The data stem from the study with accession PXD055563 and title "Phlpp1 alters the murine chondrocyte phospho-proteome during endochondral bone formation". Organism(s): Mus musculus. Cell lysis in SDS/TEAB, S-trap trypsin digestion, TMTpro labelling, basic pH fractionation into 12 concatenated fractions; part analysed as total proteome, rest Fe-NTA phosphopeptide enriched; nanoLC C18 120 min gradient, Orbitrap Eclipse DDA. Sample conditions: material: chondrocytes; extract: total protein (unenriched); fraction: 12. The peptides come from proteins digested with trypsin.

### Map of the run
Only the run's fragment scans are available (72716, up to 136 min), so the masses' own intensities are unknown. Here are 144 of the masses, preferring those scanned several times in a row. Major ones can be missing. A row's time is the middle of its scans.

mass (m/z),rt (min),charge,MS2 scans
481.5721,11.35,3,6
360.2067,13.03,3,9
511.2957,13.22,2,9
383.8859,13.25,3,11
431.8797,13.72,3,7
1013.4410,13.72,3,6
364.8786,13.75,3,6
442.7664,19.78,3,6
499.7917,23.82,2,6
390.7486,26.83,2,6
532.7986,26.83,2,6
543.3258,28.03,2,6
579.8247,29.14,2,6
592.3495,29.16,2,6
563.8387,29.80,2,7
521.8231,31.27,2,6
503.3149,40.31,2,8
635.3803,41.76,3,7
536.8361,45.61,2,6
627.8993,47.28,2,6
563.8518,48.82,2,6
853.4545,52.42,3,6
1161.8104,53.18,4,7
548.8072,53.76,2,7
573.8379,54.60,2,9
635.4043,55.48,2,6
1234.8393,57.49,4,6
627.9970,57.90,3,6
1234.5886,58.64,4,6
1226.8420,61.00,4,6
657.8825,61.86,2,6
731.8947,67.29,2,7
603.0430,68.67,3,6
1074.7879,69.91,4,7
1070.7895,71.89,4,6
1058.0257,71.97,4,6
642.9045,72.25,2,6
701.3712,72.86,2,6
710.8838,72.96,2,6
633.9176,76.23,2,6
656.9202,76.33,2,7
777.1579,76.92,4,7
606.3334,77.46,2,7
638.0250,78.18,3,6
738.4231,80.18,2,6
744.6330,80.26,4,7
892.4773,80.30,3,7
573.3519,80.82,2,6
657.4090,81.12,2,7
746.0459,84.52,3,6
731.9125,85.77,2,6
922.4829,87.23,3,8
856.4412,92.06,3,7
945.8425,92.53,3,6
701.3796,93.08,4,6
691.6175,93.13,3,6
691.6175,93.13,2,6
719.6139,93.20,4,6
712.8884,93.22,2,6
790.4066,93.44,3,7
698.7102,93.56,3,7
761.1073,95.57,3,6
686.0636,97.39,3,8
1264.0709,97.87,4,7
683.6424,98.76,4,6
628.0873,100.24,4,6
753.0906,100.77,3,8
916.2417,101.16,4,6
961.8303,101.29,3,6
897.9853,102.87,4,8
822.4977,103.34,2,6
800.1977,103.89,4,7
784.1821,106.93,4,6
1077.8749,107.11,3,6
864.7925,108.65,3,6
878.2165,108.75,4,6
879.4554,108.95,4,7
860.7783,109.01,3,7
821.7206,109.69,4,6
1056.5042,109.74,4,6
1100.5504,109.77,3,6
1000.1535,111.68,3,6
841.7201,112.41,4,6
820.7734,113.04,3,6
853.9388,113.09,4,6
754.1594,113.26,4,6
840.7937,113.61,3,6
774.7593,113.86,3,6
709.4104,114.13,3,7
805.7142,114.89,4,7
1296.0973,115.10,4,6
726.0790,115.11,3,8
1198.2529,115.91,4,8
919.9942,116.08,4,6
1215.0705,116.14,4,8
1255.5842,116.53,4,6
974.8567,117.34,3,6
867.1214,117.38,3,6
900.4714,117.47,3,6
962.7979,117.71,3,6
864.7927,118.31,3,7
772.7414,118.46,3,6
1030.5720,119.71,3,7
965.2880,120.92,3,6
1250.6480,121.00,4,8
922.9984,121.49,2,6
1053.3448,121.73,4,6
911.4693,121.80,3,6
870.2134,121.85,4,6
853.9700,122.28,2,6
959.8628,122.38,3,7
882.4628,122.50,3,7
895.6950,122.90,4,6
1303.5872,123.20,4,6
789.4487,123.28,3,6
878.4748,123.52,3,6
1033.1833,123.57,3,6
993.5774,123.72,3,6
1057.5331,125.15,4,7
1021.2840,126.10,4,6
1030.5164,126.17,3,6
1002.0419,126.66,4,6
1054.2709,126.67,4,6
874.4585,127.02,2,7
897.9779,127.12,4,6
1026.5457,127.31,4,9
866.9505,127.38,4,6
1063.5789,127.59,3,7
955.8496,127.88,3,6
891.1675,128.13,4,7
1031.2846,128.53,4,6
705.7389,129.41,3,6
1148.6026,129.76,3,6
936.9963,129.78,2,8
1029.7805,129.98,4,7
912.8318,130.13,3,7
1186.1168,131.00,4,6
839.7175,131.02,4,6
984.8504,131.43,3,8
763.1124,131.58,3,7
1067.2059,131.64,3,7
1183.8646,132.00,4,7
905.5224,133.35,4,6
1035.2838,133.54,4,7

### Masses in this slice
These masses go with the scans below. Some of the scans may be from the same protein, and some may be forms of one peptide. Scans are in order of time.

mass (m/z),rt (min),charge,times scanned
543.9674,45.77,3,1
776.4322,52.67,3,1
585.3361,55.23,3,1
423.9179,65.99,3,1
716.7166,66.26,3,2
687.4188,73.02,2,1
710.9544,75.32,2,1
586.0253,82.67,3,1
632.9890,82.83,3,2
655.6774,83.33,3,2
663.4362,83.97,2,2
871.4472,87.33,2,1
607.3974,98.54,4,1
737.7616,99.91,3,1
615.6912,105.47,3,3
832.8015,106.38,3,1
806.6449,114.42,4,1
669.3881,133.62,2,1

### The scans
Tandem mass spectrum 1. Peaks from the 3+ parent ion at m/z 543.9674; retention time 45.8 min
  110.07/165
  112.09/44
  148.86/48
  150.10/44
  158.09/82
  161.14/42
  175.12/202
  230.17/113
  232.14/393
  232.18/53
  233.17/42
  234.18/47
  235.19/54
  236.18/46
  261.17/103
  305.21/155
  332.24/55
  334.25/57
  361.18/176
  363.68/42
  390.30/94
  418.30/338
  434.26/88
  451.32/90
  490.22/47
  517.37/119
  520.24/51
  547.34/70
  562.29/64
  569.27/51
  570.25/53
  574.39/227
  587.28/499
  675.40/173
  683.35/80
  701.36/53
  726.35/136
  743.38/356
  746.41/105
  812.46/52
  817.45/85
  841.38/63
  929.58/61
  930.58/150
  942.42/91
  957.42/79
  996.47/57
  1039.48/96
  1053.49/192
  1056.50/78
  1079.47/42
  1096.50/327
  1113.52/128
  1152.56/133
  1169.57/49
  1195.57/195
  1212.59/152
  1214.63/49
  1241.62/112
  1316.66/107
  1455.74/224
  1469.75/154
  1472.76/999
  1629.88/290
Interpretation: [TMTpro]-LVGPTDRPEEGR
P(correct): 0.99
Protein: Lysyl oxidase homolog 4 (Loxl4, Q924C6)
Explained peaks:
y(5) 587.28
y(2) 232.14
y(6) 743.38
b(1) 418.30
y(10)-NH3 1096.50
precursor 1629.88
b(3) 574.39
y(1) 175.12
y(11)-NH3 1195.57
y(3) 361.18
cleaved tag 305.21
y(11) 1212.59
y(6)-NH3 726.35
y(10) 1113.52
b(2) 517.37
y(9)-NH3 1039.48
a(1) 390.30
y(8)-NH3 942.42
y(1)-NH3 158.09
y(9) 1056.50
y(7)-NH3 841.38
y(5)-NH3 570.25
y(5)-H2O 569.27
y(9)-NH3++ 520.24
y(4) 490.22
Imm-R-NH3 112.09
y(6)-NH3++ 363.68

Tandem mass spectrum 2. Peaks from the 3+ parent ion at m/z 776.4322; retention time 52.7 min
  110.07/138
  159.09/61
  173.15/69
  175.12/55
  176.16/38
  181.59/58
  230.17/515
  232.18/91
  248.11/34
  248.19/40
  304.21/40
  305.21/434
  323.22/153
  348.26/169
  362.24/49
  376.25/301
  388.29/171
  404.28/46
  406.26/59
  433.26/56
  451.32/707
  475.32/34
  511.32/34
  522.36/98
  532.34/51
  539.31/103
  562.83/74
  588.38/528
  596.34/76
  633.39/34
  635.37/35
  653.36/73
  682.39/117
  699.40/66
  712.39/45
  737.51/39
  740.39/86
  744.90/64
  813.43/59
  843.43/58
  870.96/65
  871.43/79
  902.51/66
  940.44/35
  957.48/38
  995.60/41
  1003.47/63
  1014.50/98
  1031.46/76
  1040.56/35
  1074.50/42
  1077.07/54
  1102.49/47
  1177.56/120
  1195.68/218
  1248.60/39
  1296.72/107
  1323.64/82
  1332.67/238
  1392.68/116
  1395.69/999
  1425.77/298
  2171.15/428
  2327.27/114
Interpretation: [TMTpro]-K[TMTpro]EEEATEWQHK[TMTpro]
P(correct): 0.99
Protein: Radixin (Rdx, P26043)
Explained peaks:
y(1) 451.32
y(2) 588.38
cleaved tag 305.21
b(7) 1425.77
y(8) 1332.67
b(5) 1195.68
Imm-H 110.07
precursor 2327.27
b(6) 1296.72
b(4)++ 562.83
y(4) 902.51
y(3)-NH3 699.40
Imm-W 159.09
b(3) 995.60
b(1) 737.51
Probably co-isolated: [TMTpro]-AYGGSMC[Carbamidomethyl]AK[TMTpro] (2+, m/z 776.91): y(2) 522.36, b(2) 539.31, b(3) 596.34, b(4) 653.36, y(3) 682.39, b(5) 740.39, y(4) 813.43, b(6) 871.43, y(6) 957.48, y(7) 1014.50, b(7) 1031.46, b(8) 1102.49, y(8) 1177.56

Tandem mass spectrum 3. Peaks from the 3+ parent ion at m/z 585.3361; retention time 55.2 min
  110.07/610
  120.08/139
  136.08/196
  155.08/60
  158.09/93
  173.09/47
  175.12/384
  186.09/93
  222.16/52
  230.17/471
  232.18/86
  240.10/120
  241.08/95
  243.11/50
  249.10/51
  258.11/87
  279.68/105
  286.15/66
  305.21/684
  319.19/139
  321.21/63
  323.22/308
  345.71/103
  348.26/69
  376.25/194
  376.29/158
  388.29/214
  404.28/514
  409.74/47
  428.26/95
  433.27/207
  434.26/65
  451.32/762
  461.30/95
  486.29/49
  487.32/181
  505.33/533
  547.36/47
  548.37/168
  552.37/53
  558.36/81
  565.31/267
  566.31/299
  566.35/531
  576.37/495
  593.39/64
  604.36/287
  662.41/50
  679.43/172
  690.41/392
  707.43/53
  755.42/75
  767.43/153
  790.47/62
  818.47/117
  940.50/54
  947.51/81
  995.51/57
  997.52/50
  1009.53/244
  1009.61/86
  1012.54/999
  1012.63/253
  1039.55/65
Interpretation: [TMTpro]-VTANQEQIDK[TMTpro]
P(correct): 0.99
Protein: X-ray repair cross-complementing protein 6 (Xrcc6, P23475)
Explained peaks:
y(1) 451.32
cleaved tag 305.21
b(2) 505.33
y(2) 566.35
b(1) 404.28
b(3) 576.37
b(4) 690.41
b(2)-H2O 487.32
y(3) 679.43
a(3) 548.37
a(1) 376.29
b(5) 818.47
b(6) 947.51
b(3)-H2O 558.36
y(4)-NH3 790.47
a(4) 662.41

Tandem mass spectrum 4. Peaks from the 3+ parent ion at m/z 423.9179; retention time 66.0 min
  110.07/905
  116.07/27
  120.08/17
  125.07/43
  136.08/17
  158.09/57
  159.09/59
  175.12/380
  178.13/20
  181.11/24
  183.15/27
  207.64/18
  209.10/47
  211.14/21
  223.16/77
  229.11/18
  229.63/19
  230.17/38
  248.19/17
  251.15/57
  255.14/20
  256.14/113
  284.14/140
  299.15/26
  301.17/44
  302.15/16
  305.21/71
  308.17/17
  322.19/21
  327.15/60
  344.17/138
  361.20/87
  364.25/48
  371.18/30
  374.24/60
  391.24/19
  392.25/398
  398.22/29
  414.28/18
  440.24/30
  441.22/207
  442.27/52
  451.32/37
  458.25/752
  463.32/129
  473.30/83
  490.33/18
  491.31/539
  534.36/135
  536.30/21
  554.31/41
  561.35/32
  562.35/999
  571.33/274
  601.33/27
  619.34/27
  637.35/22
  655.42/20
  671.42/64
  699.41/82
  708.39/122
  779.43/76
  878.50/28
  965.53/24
Interpretation: [TMTpro]-SVAHLPWR
P(correct): 0.99
Protein: Putative lipid scramblase CLPTM1 (Clptm1, Q8VBZ3)
Explained peaks:
b(3) 562.35
Imm-H 110.07
y(3) 458.25
b(2) 491.31
b(1) 392.25
y(1) 175.12
y(4) 571.33
y(3)-NH3 441.22
internal PW 284.14
y(2)-NH3 344.17
a(3) 534.36
a(2) 463.32
y(5) 708.39
internal PW-CO 256.14
y(2) 361.20
b(2)-H2O 473.30
b(4) 699.41
internal HL-CO 223.16
y(6) 779.43
cleaved tag 305.21
a(4) 671.42
Imm-W 159.09
y(1)-NH3 158.09
internal HL 251.15
a(1) 364.25
internal AH 209.10
y(4)-NH3 554.31
y(3)-H2O 440.24
y(7) 878.50
internal LP-CO 183.15
internal AH-CO 181.11
internal LP 211.14
internal AHL 322.19
y(3)++ 229.63
internal VAH 308.17

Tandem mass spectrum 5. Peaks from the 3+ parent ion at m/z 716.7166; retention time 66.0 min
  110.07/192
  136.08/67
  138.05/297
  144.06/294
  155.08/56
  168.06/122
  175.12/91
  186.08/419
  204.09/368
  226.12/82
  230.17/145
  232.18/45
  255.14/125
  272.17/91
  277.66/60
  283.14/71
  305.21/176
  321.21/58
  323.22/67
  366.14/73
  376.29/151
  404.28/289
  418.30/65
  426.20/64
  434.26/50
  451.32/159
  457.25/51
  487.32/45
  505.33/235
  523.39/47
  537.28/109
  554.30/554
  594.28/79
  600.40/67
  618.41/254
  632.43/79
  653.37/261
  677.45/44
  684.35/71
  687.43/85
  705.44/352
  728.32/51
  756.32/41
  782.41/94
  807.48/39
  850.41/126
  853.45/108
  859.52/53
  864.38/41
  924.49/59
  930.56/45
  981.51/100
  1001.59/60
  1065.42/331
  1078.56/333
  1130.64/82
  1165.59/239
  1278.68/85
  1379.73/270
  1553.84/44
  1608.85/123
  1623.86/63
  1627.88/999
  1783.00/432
Interpretation: [TMTpro]-VTISPGAAEVPGQPR with O-linked sugar of composition HexNAc1Hex1 (+365.132 Da) (unlocalised)
P(correct): 0.90
Protein: Aggrecan core protein (Acan, Q61282)
Explained peaks:
y(5) 554.30
Y0 1783.00
ox HexNAc-H2O 186.08
ox HexNAc 204.09
b(4) 705.44
y(11) 1078.56
ox HexNAc fragment 138.05
ox HexNAc fragment 144.06
b(1) 404.28
y(14) 1379.73
y(6) 653.37
b(3) 618.41
y(12) 1165.59
b(2) 505.33
cleaved tag 305.21
a(1) 376.29
y(2)-NH3 255.14
ox HexNAc-2H2O 168.06
y(5)-NH3 537.28
y(8) 853.45
y(10) 981.51
y(7) 782.41
y(1) 175.12
y(2) 272.17
b(4)-H2O 687.43
y(13) 1278.68
b(9) 1130.64
internal QP 226.12
ox HexHexNAc 366.14
internal PGQ 283.14
b(3)-H2O 600.40
internal PGAAE 426.20
b(8) 1001.59
y(5)++ 277.66
y(9) 924.49
internal PG 155.08
b(6) 859.52
y(4) 457.25
b(2)-H2O 487.32
b(7) 930.56
a(4) 677.45

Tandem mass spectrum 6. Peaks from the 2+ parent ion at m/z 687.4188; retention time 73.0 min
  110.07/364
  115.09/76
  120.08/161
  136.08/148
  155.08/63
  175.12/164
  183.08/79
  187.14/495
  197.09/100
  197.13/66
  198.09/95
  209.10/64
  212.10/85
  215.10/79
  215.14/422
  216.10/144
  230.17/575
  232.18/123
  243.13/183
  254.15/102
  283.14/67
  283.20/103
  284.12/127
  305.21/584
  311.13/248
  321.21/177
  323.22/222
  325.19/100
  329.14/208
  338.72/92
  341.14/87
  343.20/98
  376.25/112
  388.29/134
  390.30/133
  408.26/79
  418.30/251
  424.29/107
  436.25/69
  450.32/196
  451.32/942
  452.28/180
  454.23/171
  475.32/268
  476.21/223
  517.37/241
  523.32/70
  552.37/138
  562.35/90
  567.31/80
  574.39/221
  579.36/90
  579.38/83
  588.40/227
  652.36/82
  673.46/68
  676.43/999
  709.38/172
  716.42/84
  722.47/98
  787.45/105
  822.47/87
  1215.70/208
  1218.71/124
Interpretation: [TMTpro]-FAEGITK[TMTpro]
P(correct): 0.98
Protein: Exosome RNA helicase MTR4 (Mtrex, Q9CZU3)
Explained peaks:
y(1) 451.32
cleaved tag 305.21
b(1) 452.28
b(4) 709.38
Imm-F 120.08
y(2) 552.37
a(1) 424.29
y(4) 722.47
b(5) 822.47
b(3) 652.36
b(2) 523.32

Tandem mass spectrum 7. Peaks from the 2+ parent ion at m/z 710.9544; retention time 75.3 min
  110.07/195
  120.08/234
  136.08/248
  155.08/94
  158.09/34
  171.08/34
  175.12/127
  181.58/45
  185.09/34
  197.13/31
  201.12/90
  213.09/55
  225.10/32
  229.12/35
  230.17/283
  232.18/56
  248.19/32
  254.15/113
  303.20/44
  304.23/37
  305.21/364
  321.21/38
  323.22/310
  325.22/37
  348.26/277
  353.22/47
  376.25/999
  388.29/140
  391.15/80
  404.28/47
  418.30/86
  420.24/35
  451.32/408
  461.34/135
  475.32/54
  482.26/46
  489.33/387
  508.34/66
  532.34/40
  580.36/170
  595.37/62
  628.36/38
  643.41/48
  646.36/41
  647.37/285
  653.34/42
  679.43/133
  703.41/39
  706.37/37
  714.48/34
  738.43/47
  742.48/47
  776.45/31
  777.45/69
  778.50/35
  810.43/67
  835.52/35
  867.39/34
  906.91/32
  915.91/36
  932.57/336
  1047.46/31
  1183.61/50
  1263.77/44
Interpretation: [TMTpro]-AIPGVVEK[TMTpro]
P(correct): 0.99
Protein: Exosome RNA helicase MTR4 (Mtrex, Q9CZU3)
Explained peaks:
b(1) 376.25
y(1) 451.32
b(2) 489.33
cleaved tag 305.21
y(6) 932.57
a(1) 348.26
y(2) 580.36
a(2) 461.34
y(3) 679.43
internal PGV 254.15
internal PG 155.08
internal VE-CO 201.12
b(4) 643.41
internal PGVV 353.22
b(5) 742.48
internal PGVVE 482.26
y(5) 835.52
internal VE 229.12
y(4) 778.50
a(5) 714.48

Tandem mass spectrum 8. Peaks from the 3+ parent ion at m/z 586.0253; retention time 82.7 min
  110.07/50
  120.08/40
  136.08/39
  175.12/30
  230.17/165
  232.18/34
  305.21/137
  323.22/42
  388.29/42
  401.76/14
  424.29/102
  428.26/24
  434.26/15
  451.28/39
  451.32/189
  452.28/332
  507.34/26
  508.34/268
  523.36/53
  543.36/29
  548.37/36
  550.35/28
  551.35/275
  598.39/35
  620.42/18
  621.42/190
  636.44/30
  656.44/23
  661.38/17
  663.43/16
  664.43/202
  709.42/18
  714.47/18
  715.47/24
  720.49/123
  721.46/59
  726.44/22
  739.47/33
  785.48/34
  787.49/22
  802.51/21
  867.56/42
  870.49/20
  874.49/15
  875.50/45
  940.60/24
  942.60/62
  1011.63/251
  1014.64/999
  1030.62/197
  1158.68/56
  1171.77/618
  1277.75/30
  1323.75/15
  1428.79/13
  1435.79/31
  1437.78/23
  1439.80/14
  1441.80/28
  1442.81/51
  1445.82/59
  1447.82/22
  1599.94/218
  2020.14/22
Interpretation: [TMTpro]-RVLELDQFK[TMTpro]
P(correct): 0.90
Protein: X-ray repair cross-complementing protein 6 (Xrcc6, P23475)
Explained peaks:
b(6) 1030.62
y(1) 451.32
cleaved tag 305.21
b(7) 1158.68
Imm-F 120.08
y(2) 598.39
b(4)-NH3 785.48
y(8)-H2O 1277.75
b(2)-NH3 543.36
b(3)-NH3 656.44
y(3) 726.44
b(4) 802.51
y(3)-NH3 709.42
b(4)++ 401.76

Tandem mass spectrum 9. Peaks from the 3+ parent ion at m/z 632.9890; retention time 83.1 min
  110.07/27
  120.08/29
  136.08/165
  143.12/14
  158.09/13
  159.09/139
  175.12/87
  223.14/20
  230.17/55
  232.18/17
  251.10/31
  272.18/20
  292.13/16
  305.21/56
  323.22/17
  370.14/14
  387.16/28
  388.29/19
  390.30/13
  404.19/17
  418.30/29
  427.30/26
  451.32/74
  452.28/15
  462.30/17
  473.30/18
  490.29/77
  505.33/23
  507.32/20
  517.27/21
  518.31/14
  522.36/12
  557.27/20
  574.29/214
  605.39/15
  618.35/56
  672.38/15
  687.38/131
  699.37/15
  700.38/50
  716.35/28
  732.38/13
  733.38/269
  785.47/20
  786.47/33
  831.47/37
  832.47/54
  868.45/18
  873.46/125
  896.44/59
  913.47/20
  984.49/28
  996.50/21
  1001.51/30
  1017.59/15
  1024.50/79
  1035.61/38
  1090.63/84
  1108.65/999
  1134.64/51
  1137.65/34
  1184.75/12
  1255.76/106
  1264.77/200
Interpretation: [TMTpro]-NAQDYQWIGLNDR
P(correct): 0.99
Protein: Aggrecan core protein (Acan, Q61282)
Explained peaks:
b(4) 733.38
y(5) 574.29
Imm-Y 136.08
Imm-W 159.09
y(6) 687.38
y(7) 873.46
y(1) 175.12
b(6) 1024.50
b(2) 490.29
b(5) 896.44
cleaved tag 305.21
b(3) 618.35
y(8) 1001.51
b(4)-NH3 716.35
y(3)-NH3 387.16
y(8)-NH3 984.49
a(6) 996.50
y(4) 517.27
y(5)-NH3 557.27
a(5) 868.45
a(2) 462.30
y(3) 404.19
y(1)-NH3 158.09

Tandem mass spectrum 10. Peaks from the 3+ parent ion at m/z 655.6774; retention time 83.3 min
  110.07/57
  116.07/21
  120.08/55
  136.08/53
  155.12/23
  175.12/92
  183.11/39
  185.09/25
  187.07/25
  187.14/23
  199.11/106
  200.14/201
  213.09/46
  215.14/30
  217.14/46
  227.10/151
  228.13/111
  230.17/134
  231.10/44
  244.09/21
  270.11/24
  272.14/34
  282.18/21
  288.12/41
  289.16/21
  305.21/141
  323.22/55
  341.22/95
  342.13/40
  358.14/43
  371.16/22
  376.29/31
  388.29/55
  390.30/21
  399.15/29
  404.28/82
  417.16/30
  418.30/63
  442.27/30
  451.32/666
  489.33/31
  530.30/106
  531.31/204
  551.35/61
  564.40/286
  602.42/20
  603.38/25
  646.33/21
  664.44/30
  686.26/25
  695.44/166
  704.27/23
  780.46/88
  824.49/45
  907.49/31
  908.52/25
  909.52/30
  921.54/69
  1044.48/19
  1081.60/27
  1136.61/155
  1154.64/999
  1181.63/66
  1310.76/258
Interpretation: NLLTGETEADPEMIK[TMTpro]
P(correct): 0.99
Protein: Putative lipid scramblase CLPTM1 (Clptm1, Q8VBZ3)
Explained peaks:
y(1) 451.32
y(2) 564.40
a(2) 200.14
y(3) 695.44
cleaved tag 305.21
b(2) 228.13
b(3) 341.22
y(5) 921.54
y(4) 824.49
internal PEM 358.14
internal TGE 288.12
internal DPE 342.13
internal GETE 417.16
b(4) 442.27
internal TGE-H2O 270.11
b(10) 1044.48

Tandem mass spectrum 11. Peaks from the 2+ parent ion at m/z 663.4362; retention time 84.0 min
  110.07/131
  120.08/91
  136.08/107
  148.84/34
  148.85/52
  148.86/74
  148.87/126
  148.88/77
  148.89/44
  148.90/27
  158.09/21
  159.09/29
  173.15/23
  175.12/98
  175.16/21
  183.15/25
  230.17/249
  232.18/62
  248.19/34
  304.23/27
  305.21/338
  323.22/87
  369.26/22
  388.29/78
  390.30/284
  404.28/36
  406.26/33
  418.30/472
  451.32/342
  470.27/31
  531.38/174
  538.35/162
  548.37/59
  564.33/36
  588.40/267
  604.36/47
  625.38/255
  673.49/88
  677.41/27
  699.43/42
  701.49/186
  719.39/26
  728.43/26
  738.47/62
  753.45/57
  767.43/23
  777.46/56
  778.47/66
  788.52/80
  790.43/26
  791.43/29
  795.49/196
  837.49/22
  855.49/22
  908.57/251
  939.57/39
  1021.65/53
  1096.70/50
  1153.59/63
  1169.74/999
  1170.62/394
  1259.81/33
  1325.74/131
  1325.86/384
Interpretation: [TMTpro]-ILGISSK[TMTpro]
P(correct): 0.90
Protein: Cell surface hyaluronidase (Cemip2, Q5FWI3) (or a close relative)
Explained peaks:
b(1) 418.30
precursor 1325.86
y(1) 451.32
cleaved tag 305.21
a(1) 390.30
b(3) 588.40
y(3) 625.38
y(6) 908.57
y(5) 795.49
b(4) 701.49
b(2) 531.38
y(2) 538.35
a(4) 673.49
b(5) 788.52
y(5)-NH3 778.47
y(4) 738.47

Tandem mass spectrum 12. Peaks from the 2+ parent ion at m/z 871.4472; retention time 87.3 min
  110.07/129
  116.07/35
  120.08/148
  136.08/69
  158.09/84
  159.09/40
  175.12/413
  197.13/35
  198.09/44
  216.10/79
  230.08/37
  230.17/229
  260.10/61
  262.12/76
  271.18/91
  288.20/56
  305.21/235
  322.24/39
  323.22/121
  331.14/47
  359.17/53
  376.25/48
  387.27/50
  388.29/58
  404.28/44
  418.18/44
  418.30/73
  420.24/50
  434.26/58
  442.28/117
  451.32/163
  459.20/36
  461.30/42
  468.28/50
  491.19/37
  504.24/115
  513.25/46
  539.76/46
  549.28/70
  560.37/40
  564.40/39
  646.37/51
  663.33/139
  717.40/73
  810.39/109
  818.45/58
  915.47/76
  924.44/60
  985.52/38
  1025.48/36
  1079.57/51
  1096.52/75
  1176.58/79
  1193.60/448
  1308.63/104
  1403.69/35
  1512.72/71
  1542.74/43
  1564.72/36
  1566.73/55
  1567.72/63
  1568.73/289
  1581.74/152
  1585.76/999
Interpretation: [TMTpro]-EDNFNTAMQVLR
P(correct): 0.99
Protein: Exosome RNA helicase MTR4 (Mtrex, Q9CZU3)
Explained peaks:
y(10) 1193.60
y(1) 175.12
cleaved tag 305.21
Imm-F 120.08
b(3) 663.33
b(4) 810.39
y(11) 1308.63
y(2)-NH3 271.18
y(1)-NH3 158.09
y(10)-NH3 1176.58
y(8)-NH3 915.47
b(7) 1096.52
y(6) 717.40
b(2) 549.28
b(5) 924.44
y(7) 818.45
b(1) 434.26
y(2) 288.20
internal MQV 359.17
y(5) 646.37
y(9) 1079.57
y(3) 387.27
internal AMQ 331.14
internal NTAM 418.18
internal DNFN 491.19
b(6) 1025.48

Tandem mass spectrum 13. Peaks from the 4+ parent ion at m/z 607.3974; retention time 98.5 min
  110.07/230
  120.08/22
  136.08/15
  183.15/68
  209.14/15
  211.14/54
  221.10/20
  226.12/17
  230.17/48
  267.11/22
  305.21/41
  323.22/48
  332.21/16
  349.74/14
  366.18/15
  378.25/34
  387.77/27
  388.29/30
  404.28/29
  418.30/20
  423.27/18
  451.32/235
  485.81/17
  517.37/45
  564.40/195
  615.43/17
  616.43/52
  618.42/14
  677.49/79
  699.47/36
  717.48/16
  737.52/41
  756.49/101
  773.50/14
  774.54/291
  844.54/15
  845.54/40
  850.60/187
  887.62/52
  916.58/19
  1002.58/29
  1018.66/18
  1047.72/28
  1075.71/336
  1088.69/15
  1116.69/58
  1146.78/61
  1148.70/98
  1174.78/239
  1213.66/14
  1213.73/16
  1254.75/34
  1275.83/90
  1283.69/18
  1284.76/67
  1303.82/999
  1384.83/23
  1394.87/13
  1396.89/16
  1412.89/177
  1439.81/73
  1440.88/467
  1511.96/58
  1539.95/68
Interpretation: [TMTpro]-K[TMTpro]LPQVEHVLPLLK[TMTpro]
P(correct): 0.99
Protein: Exosome RNA helicase MTR4 (Mtrex, Q9CZU3)
Explained peaks:
b(6) 1303.82
b(7) 1440.88
b(4) 1075.71
y(4) 774.54
b(5) 1174.78
y(1) 451.32
Imm-H 110.07
y(2) 564.40
b(2) 850.60
a(7) 1412.89
a(6) 1275.83
y(3) 677.49
b(8) 1539.95
internal LP-CO 183.15
a(5) 1146.78
a(8) 1511.96
internal LP 211.14
y(5) 887.62
cleaved tag 305.21
b(1) 737.52
a(4) 1047.72
y(4)++ 387.77
internal EH 267.11
internal PQ 226.12
internal VEH 366.18

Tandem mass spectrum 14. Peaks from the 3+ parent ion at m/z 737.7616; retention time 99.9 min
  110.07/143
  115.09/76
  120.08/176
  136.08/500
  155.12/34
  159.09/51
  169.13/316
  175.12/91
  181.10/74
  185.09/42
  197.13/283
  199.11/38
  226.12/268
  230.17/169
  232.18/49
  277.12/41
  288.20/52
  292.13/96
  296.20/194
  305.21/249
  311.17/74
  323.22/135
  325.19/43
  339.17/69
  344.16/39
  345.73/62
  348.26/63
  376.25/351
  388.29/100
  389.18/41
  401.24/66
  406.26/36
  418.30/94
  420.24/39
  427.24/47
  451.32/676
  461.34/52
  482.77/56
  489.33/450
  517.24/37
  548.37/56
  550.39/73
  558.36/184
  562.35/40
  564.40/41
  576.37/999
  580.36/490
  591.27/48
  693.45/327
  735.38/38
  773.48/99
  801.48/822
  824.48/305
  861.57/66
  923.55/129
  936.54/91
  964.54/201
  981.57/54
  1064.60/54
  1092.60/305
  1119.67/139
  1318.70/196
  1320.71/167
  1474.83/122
Interpretation: [TMTpro]-AISPQYQPVVMLEK[TMTpro]
P(correct): 0.99
Protein: Cell surface hyaluronidase (Cemip2, Q5FWI3)
Explained peaks:
b(3) 576.37
b(5) 801.48
y(1) 451.32
Imm-Y 136.08
y(2) 580.36
b(2) 489.33
b(1) 376.25
y(3) 693.45
internal PV-CO 169.13
y(4) 824.48
b(7) 1092.60
internal PV 197.13
internal PQ 226.12
cleaved tag 305.21
b(6) 964.54
internal PVV 296.20
b(3)-H2O 558.36
y(7) 1119.67
y(5) 923.55
a(5) 773.48
internal QY 292.13
a(6) 936.54
a(1) 348.26
a(3) 548.37
a(7) 1064.60
a(2) 461.34
internal PVVM 427.24
internal QPV 325.19
internal SP 185.09
internal PQY 389.18
y(2)-H2O 562.35
internal PQYQ 517.24

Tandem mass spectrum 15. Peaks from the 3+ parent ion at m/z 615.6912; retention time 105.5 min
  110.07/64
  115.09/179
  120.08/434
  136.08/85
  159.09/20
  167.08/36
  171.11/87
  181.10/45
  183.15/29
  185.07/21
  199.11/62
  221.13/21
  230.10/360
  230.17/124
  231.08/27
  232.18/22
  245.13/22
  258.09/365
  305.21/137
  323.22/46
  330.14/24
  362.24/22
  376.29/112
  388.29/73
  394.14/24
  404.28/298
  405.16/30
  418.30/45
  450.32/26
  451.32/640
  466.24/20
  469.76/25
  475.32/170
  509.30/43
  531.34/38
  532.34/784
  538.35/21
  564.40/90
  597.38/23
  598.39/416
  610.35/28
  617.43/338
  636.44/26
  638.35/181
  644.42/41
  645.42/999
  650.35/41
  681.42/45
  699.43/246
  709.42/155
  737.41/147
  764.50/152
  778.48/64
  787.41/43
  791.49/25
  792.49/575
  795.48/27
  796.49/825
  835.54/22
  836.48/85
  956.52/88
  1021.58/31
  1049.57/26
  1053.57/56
Interpretation: [TMTpro]-VAGIFPC[Carbamidomethyl]PTFK[TMTpro]
P(correct): 0.99
Protein: Putative lipid scramblase CLPTM1 (Clptm1, Q8VBZ3)
Explained peaks:
b(4) 645.42
y(4) 796.49
b(3) 532.34
y(1) 451.32
b(5) 792.49
Imm-F 120.08
y(2) 598.39
internal PC[Carbamidomethyl] 258.09
internal PC[Carbamidomethyl]-CO 230.10
a(4) 617.43
b(1) 404.28
y(3) 699.43
b(2) 475.32
a(5) 764.50
cleaved tag 305.21
a(1) 376.29
y(5) 956.52
internal GI 171.11
y(4)-H2O 778.48
internal PT 199.11
y(6) 1053.57
internal PT-H2O 181.10
y(3)-H2O 681.42
a(7) 1021.58
internal FPC[Carbamidomethyl] 405.16
b(7) 1049.57
y(5)-H2O++ 469.76
internal FP 245.13

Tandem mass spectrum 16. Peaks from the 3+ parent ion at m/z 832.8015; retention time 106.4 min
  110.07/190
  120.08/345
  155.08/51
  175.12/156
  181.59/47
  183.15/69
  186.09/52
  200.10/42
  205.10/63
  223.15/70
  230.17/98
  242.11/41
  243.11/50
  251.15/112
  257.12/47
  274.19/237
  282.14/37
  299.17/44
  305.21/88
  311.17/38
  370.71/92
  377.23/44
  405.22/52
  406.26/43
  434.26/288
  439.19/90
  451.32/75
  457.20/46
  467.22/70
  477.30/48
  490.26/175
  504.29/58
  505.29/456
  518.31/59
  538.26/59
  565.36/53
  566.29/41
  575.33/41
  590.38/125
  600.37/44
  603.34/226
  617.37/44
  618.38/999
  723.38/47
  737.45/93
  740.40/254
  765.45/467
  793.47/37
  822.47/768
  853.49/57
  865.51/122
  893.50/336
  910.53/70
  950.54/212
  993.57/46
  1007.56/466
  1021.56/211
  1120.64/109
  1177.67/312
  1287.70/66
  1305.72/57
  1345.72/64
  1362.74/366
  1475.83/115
Interpretation: [TMTpro]-EALFGAQLGQGLGPIHLSEVR
P(correct): 0.99
Protein: Lysyl oxidase homolog 4 (Loxl4, Q924C6)
Explained peaks:
b(3) 618.38
b(5) 822.47
b(4) 765.45
y(9) 1007.56
b(2) 505.29
y(13) 1362.74
Imm-F 120.08
b(6) 893.50
y(11) 1177.67
b(1) 434.26
y(6) 740.40
y(2) 274.19
y(5) 603.34
y(8) 950.54
b(7) 1021.56
Imm-H 110.07
y(4) 490.26
y(1) 175.12
a(3) 590.38
a(6) 865.51
y(14) 1475.83
internal IH 251.15
y(10) 1120.64
a(4) 737.45
y(6)++ 370.71
cleaved tag 305.21
internal IH-CO 223.15
internal HLSE 467.22
y(13)-NH3 1345.72
internal FG 205.10
y(9)++ 504.29
y(12) 1305.72
y(7) 853.49
internal GPIH 405.22
internal GQ 186.09
internal GP 155.08
internal GQG 243.11
a(2) 477.30
y(6)-NH3 723.38
internal GAQ 257.12
a(7) 993.57
internal QLG 299.17
b(3)-H2O 600.37
a(1) 406.26
internal AQ 200.10

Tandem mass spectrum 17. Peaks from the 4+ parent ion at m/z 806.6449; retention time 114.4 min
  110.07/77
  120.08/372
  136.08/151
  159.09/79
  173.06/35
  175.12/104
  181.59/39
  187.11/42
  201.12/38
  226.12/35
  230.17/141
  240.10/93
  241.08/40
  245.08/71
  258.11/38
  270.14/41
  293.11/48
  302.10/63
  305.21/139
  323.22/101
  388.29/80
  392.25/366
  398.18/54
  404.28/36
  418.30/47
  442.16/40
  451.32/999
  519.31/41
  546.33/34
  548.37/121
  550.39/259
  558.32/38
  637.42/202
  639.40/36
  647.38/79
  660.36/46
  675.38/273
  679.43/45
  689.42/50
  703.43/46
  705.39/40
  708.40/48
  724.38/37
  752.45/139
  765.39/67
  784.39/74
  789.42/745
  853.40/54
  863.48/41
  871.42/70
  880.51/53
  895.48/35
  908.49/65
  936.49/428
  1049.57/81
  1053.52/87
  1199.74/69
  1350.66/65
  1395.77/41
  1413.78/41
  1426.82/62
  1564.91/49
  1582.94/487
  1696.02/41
Interpretation: [TMTpro]-SPWNFLGDELYEQSDEEQDSVK[TMTpro]
P(correct): 0.99
Protein: Putative lipid scramblase CLPTM1 (Clptm1, Q8VBZ3)
Explained peaks:
y(1) 451.32
b(4) 789.42
b(5) 936.49
Imm-F 120.08
b(1) 392.25
b(3) 675.38
y(2) 550.39
y(3) 637.42
Imm-Y 136.08
cleaved tag 305.21
y(4) 752.45
internal EQ-H2O 240.10
b(6) 1049.57
a(3) 647.38
Imm-W 159.09
internal DE 245.08
a(5) 908.49
b(9) 1350.66
internal GDE 302.10
internal PWN 398.18
y(5) 880.51
internal YE 293.11
internal SV 187.11
y(5)-NH3 863.48
internal EQ 258.11
internal GD 173.06

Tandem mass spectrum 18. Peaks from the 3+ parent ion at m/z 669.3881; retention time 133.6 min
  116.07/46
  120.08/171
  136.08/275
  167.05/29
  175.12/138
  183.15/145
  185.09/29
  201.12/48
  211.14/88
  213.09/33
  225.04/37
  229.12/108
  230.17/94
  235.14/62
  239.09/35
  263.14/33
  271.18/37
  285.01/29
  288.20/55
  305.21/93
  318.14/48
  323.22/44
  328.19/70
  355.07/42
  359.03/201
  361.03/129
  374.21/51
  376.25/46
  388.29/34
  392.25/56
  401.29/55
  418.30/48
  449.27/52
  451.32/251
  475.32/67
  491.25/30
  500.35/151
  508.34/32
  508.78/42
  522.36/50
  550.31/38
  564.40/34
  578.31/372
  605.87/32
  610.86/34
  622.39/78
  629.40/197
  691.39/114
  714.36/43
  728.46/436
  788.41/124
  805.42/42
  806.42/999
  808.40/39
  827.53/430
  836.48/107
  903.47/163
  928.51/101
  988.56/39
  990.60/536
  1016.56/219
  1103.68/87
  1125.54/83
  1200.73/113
Interpretation: [TMTpro]-SGELDPLYVVEVLLR
P(correct): 0.99
Protein: Exosome RNA helicase MTR4 (Mtrex, Q9CZU3)
Explained peaks:
b(5) 806.42
y(8) 990.60
y(6) 728.46
y(7) 827.53
b(3) 578.31
Imm-Y 136.08
b(7) 1016.56
y(5) 629.40
b(6) 903.47
y(4) 500.35
internal PL-CO 183.15
y(1) 175.12
b(5)-H2O 788.41
b(4) 691.39
y(10) 1200.73
internal LD 229.12
cleaved tag 305.21
internal PL 211.14
y(9) 1103.68
internal VVE 328.19
internal YV-CO 235.14
b(1) 392.25
y(2) 288.20
y(3) 401.29
b(2) 449.27
internal PLY 374.21
internal LD-CO 201.12
a(7) 988.56
a(3) 550.31
y(2)-NH3 271.18
internal YV 263.14
internal DP 213.09
internal YVVE 491.25
internal DP-CO 185.09

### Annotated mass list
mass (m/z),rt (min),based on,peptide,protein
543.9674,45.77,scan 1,[TMTpro]-LVGPTDRPEEGR,Loxl4
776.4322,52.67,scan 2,[TMTpro]-K[TMTpro]EEEATEWQHK[TMTpro],Rdx
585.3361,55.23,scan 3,[TMTpro]-VTANQEQIDK[TMTpro],Xrcc6
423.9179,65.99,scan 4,[TMTpro]-SVAHLPWR,Clptm1
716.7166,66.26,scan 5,"[TMTpro]-VTISPGAAEVPGQPR, carrying O-linked sugar of composition HexNAc1Hex1 (+365.132 Da) at an undetermined site",Acan
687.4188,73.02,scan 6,[TMTpro]-FAEGITK[TMTpro],Mtrex
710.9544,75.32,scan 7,[TMTpro]-AIPGVVEK[TMTpro],Mtrex
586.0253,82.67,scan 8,[TMTpro]-RVLELDQFK[TMTpro],Xrcc6
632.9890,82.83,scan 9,[TMTpro]-NAQDYQWIGLNDR,Acan
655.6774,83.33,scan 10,NLLTGETEADPEMIK[TMTpro],Clptm1
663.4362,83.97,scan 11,[TMTpro]-ILGISSK[TMTpro],Cemip2 (or a close relative)
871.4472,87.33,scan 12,[TMTpro]-EDNFNTAMQVLR,Mtrex
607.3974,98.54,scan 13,[TMTpro]-K[TMTpro]LPQVEHVLPLLK[TMTpro],Mtrex
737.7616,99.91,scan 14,[TMTpro]-AISPQYQPVVMLEK[TMTpro],Cemip2
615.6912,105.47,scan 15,[TMTpro]-VAGIFPC[Carbamidomethyl]PTFK[TMTpro],Clptm1
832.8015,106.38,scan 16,[TMTpro]-EALFGAQLGQGLGPIHLSEVR,Loxl4
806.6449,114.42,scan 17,[TMTpro]-SPWNFLGDELYEQSDEEQDSVK[TMTpro],Clptm1
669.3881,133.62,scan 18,[TMTpro]-SGELDPLYVVEVLLR,Mtrex

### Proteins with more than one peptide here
- Scans 1 and 16: 2 peptides of Lysyl oxidase homolog 4 (Loxl4, Q924C6). These scans cover residues 35-46 and 360-380 of its 757 residues.
- Scans 3 and 8: 2 peptides of X-ray repair cross-complementing protein 6 (Xrcc6, P23475). These scans cover residues 113-121 and 450-459 of its 608 residues.
- Scans 4, 10, 15 and 17: 4 peptides of Putative lipid scramblase CLPTM1 (Clptm1, Q8VBZ3). These scans cover residues 210-224, 325-346, 448-458 and 535-542 of its 664 residues.
- Scans 5 and 9: 2 peptides of Aggrecan core protein (Acan, Q61282). These scans cover residues 468-482 and 1972-1984 of its 2132 residues.
- Scans 6, 7, 12, 13 and 18: 5 peptides of Exosome RNA helicase MTR4 (Mtrex, Q9CZU3). These scans cover residues 338-349, 435-447, 595-602, 685-699 and 1021-1027 of its 1040 residues.
- Scans 11 and 14: 2 peptides of Cell surface hyaluronidase (Cemip2, Q5FWI3). These scans cover residues 100-106 and 1029-1042 of its 1383 residues. 1 of the peptides could also come from a close relative.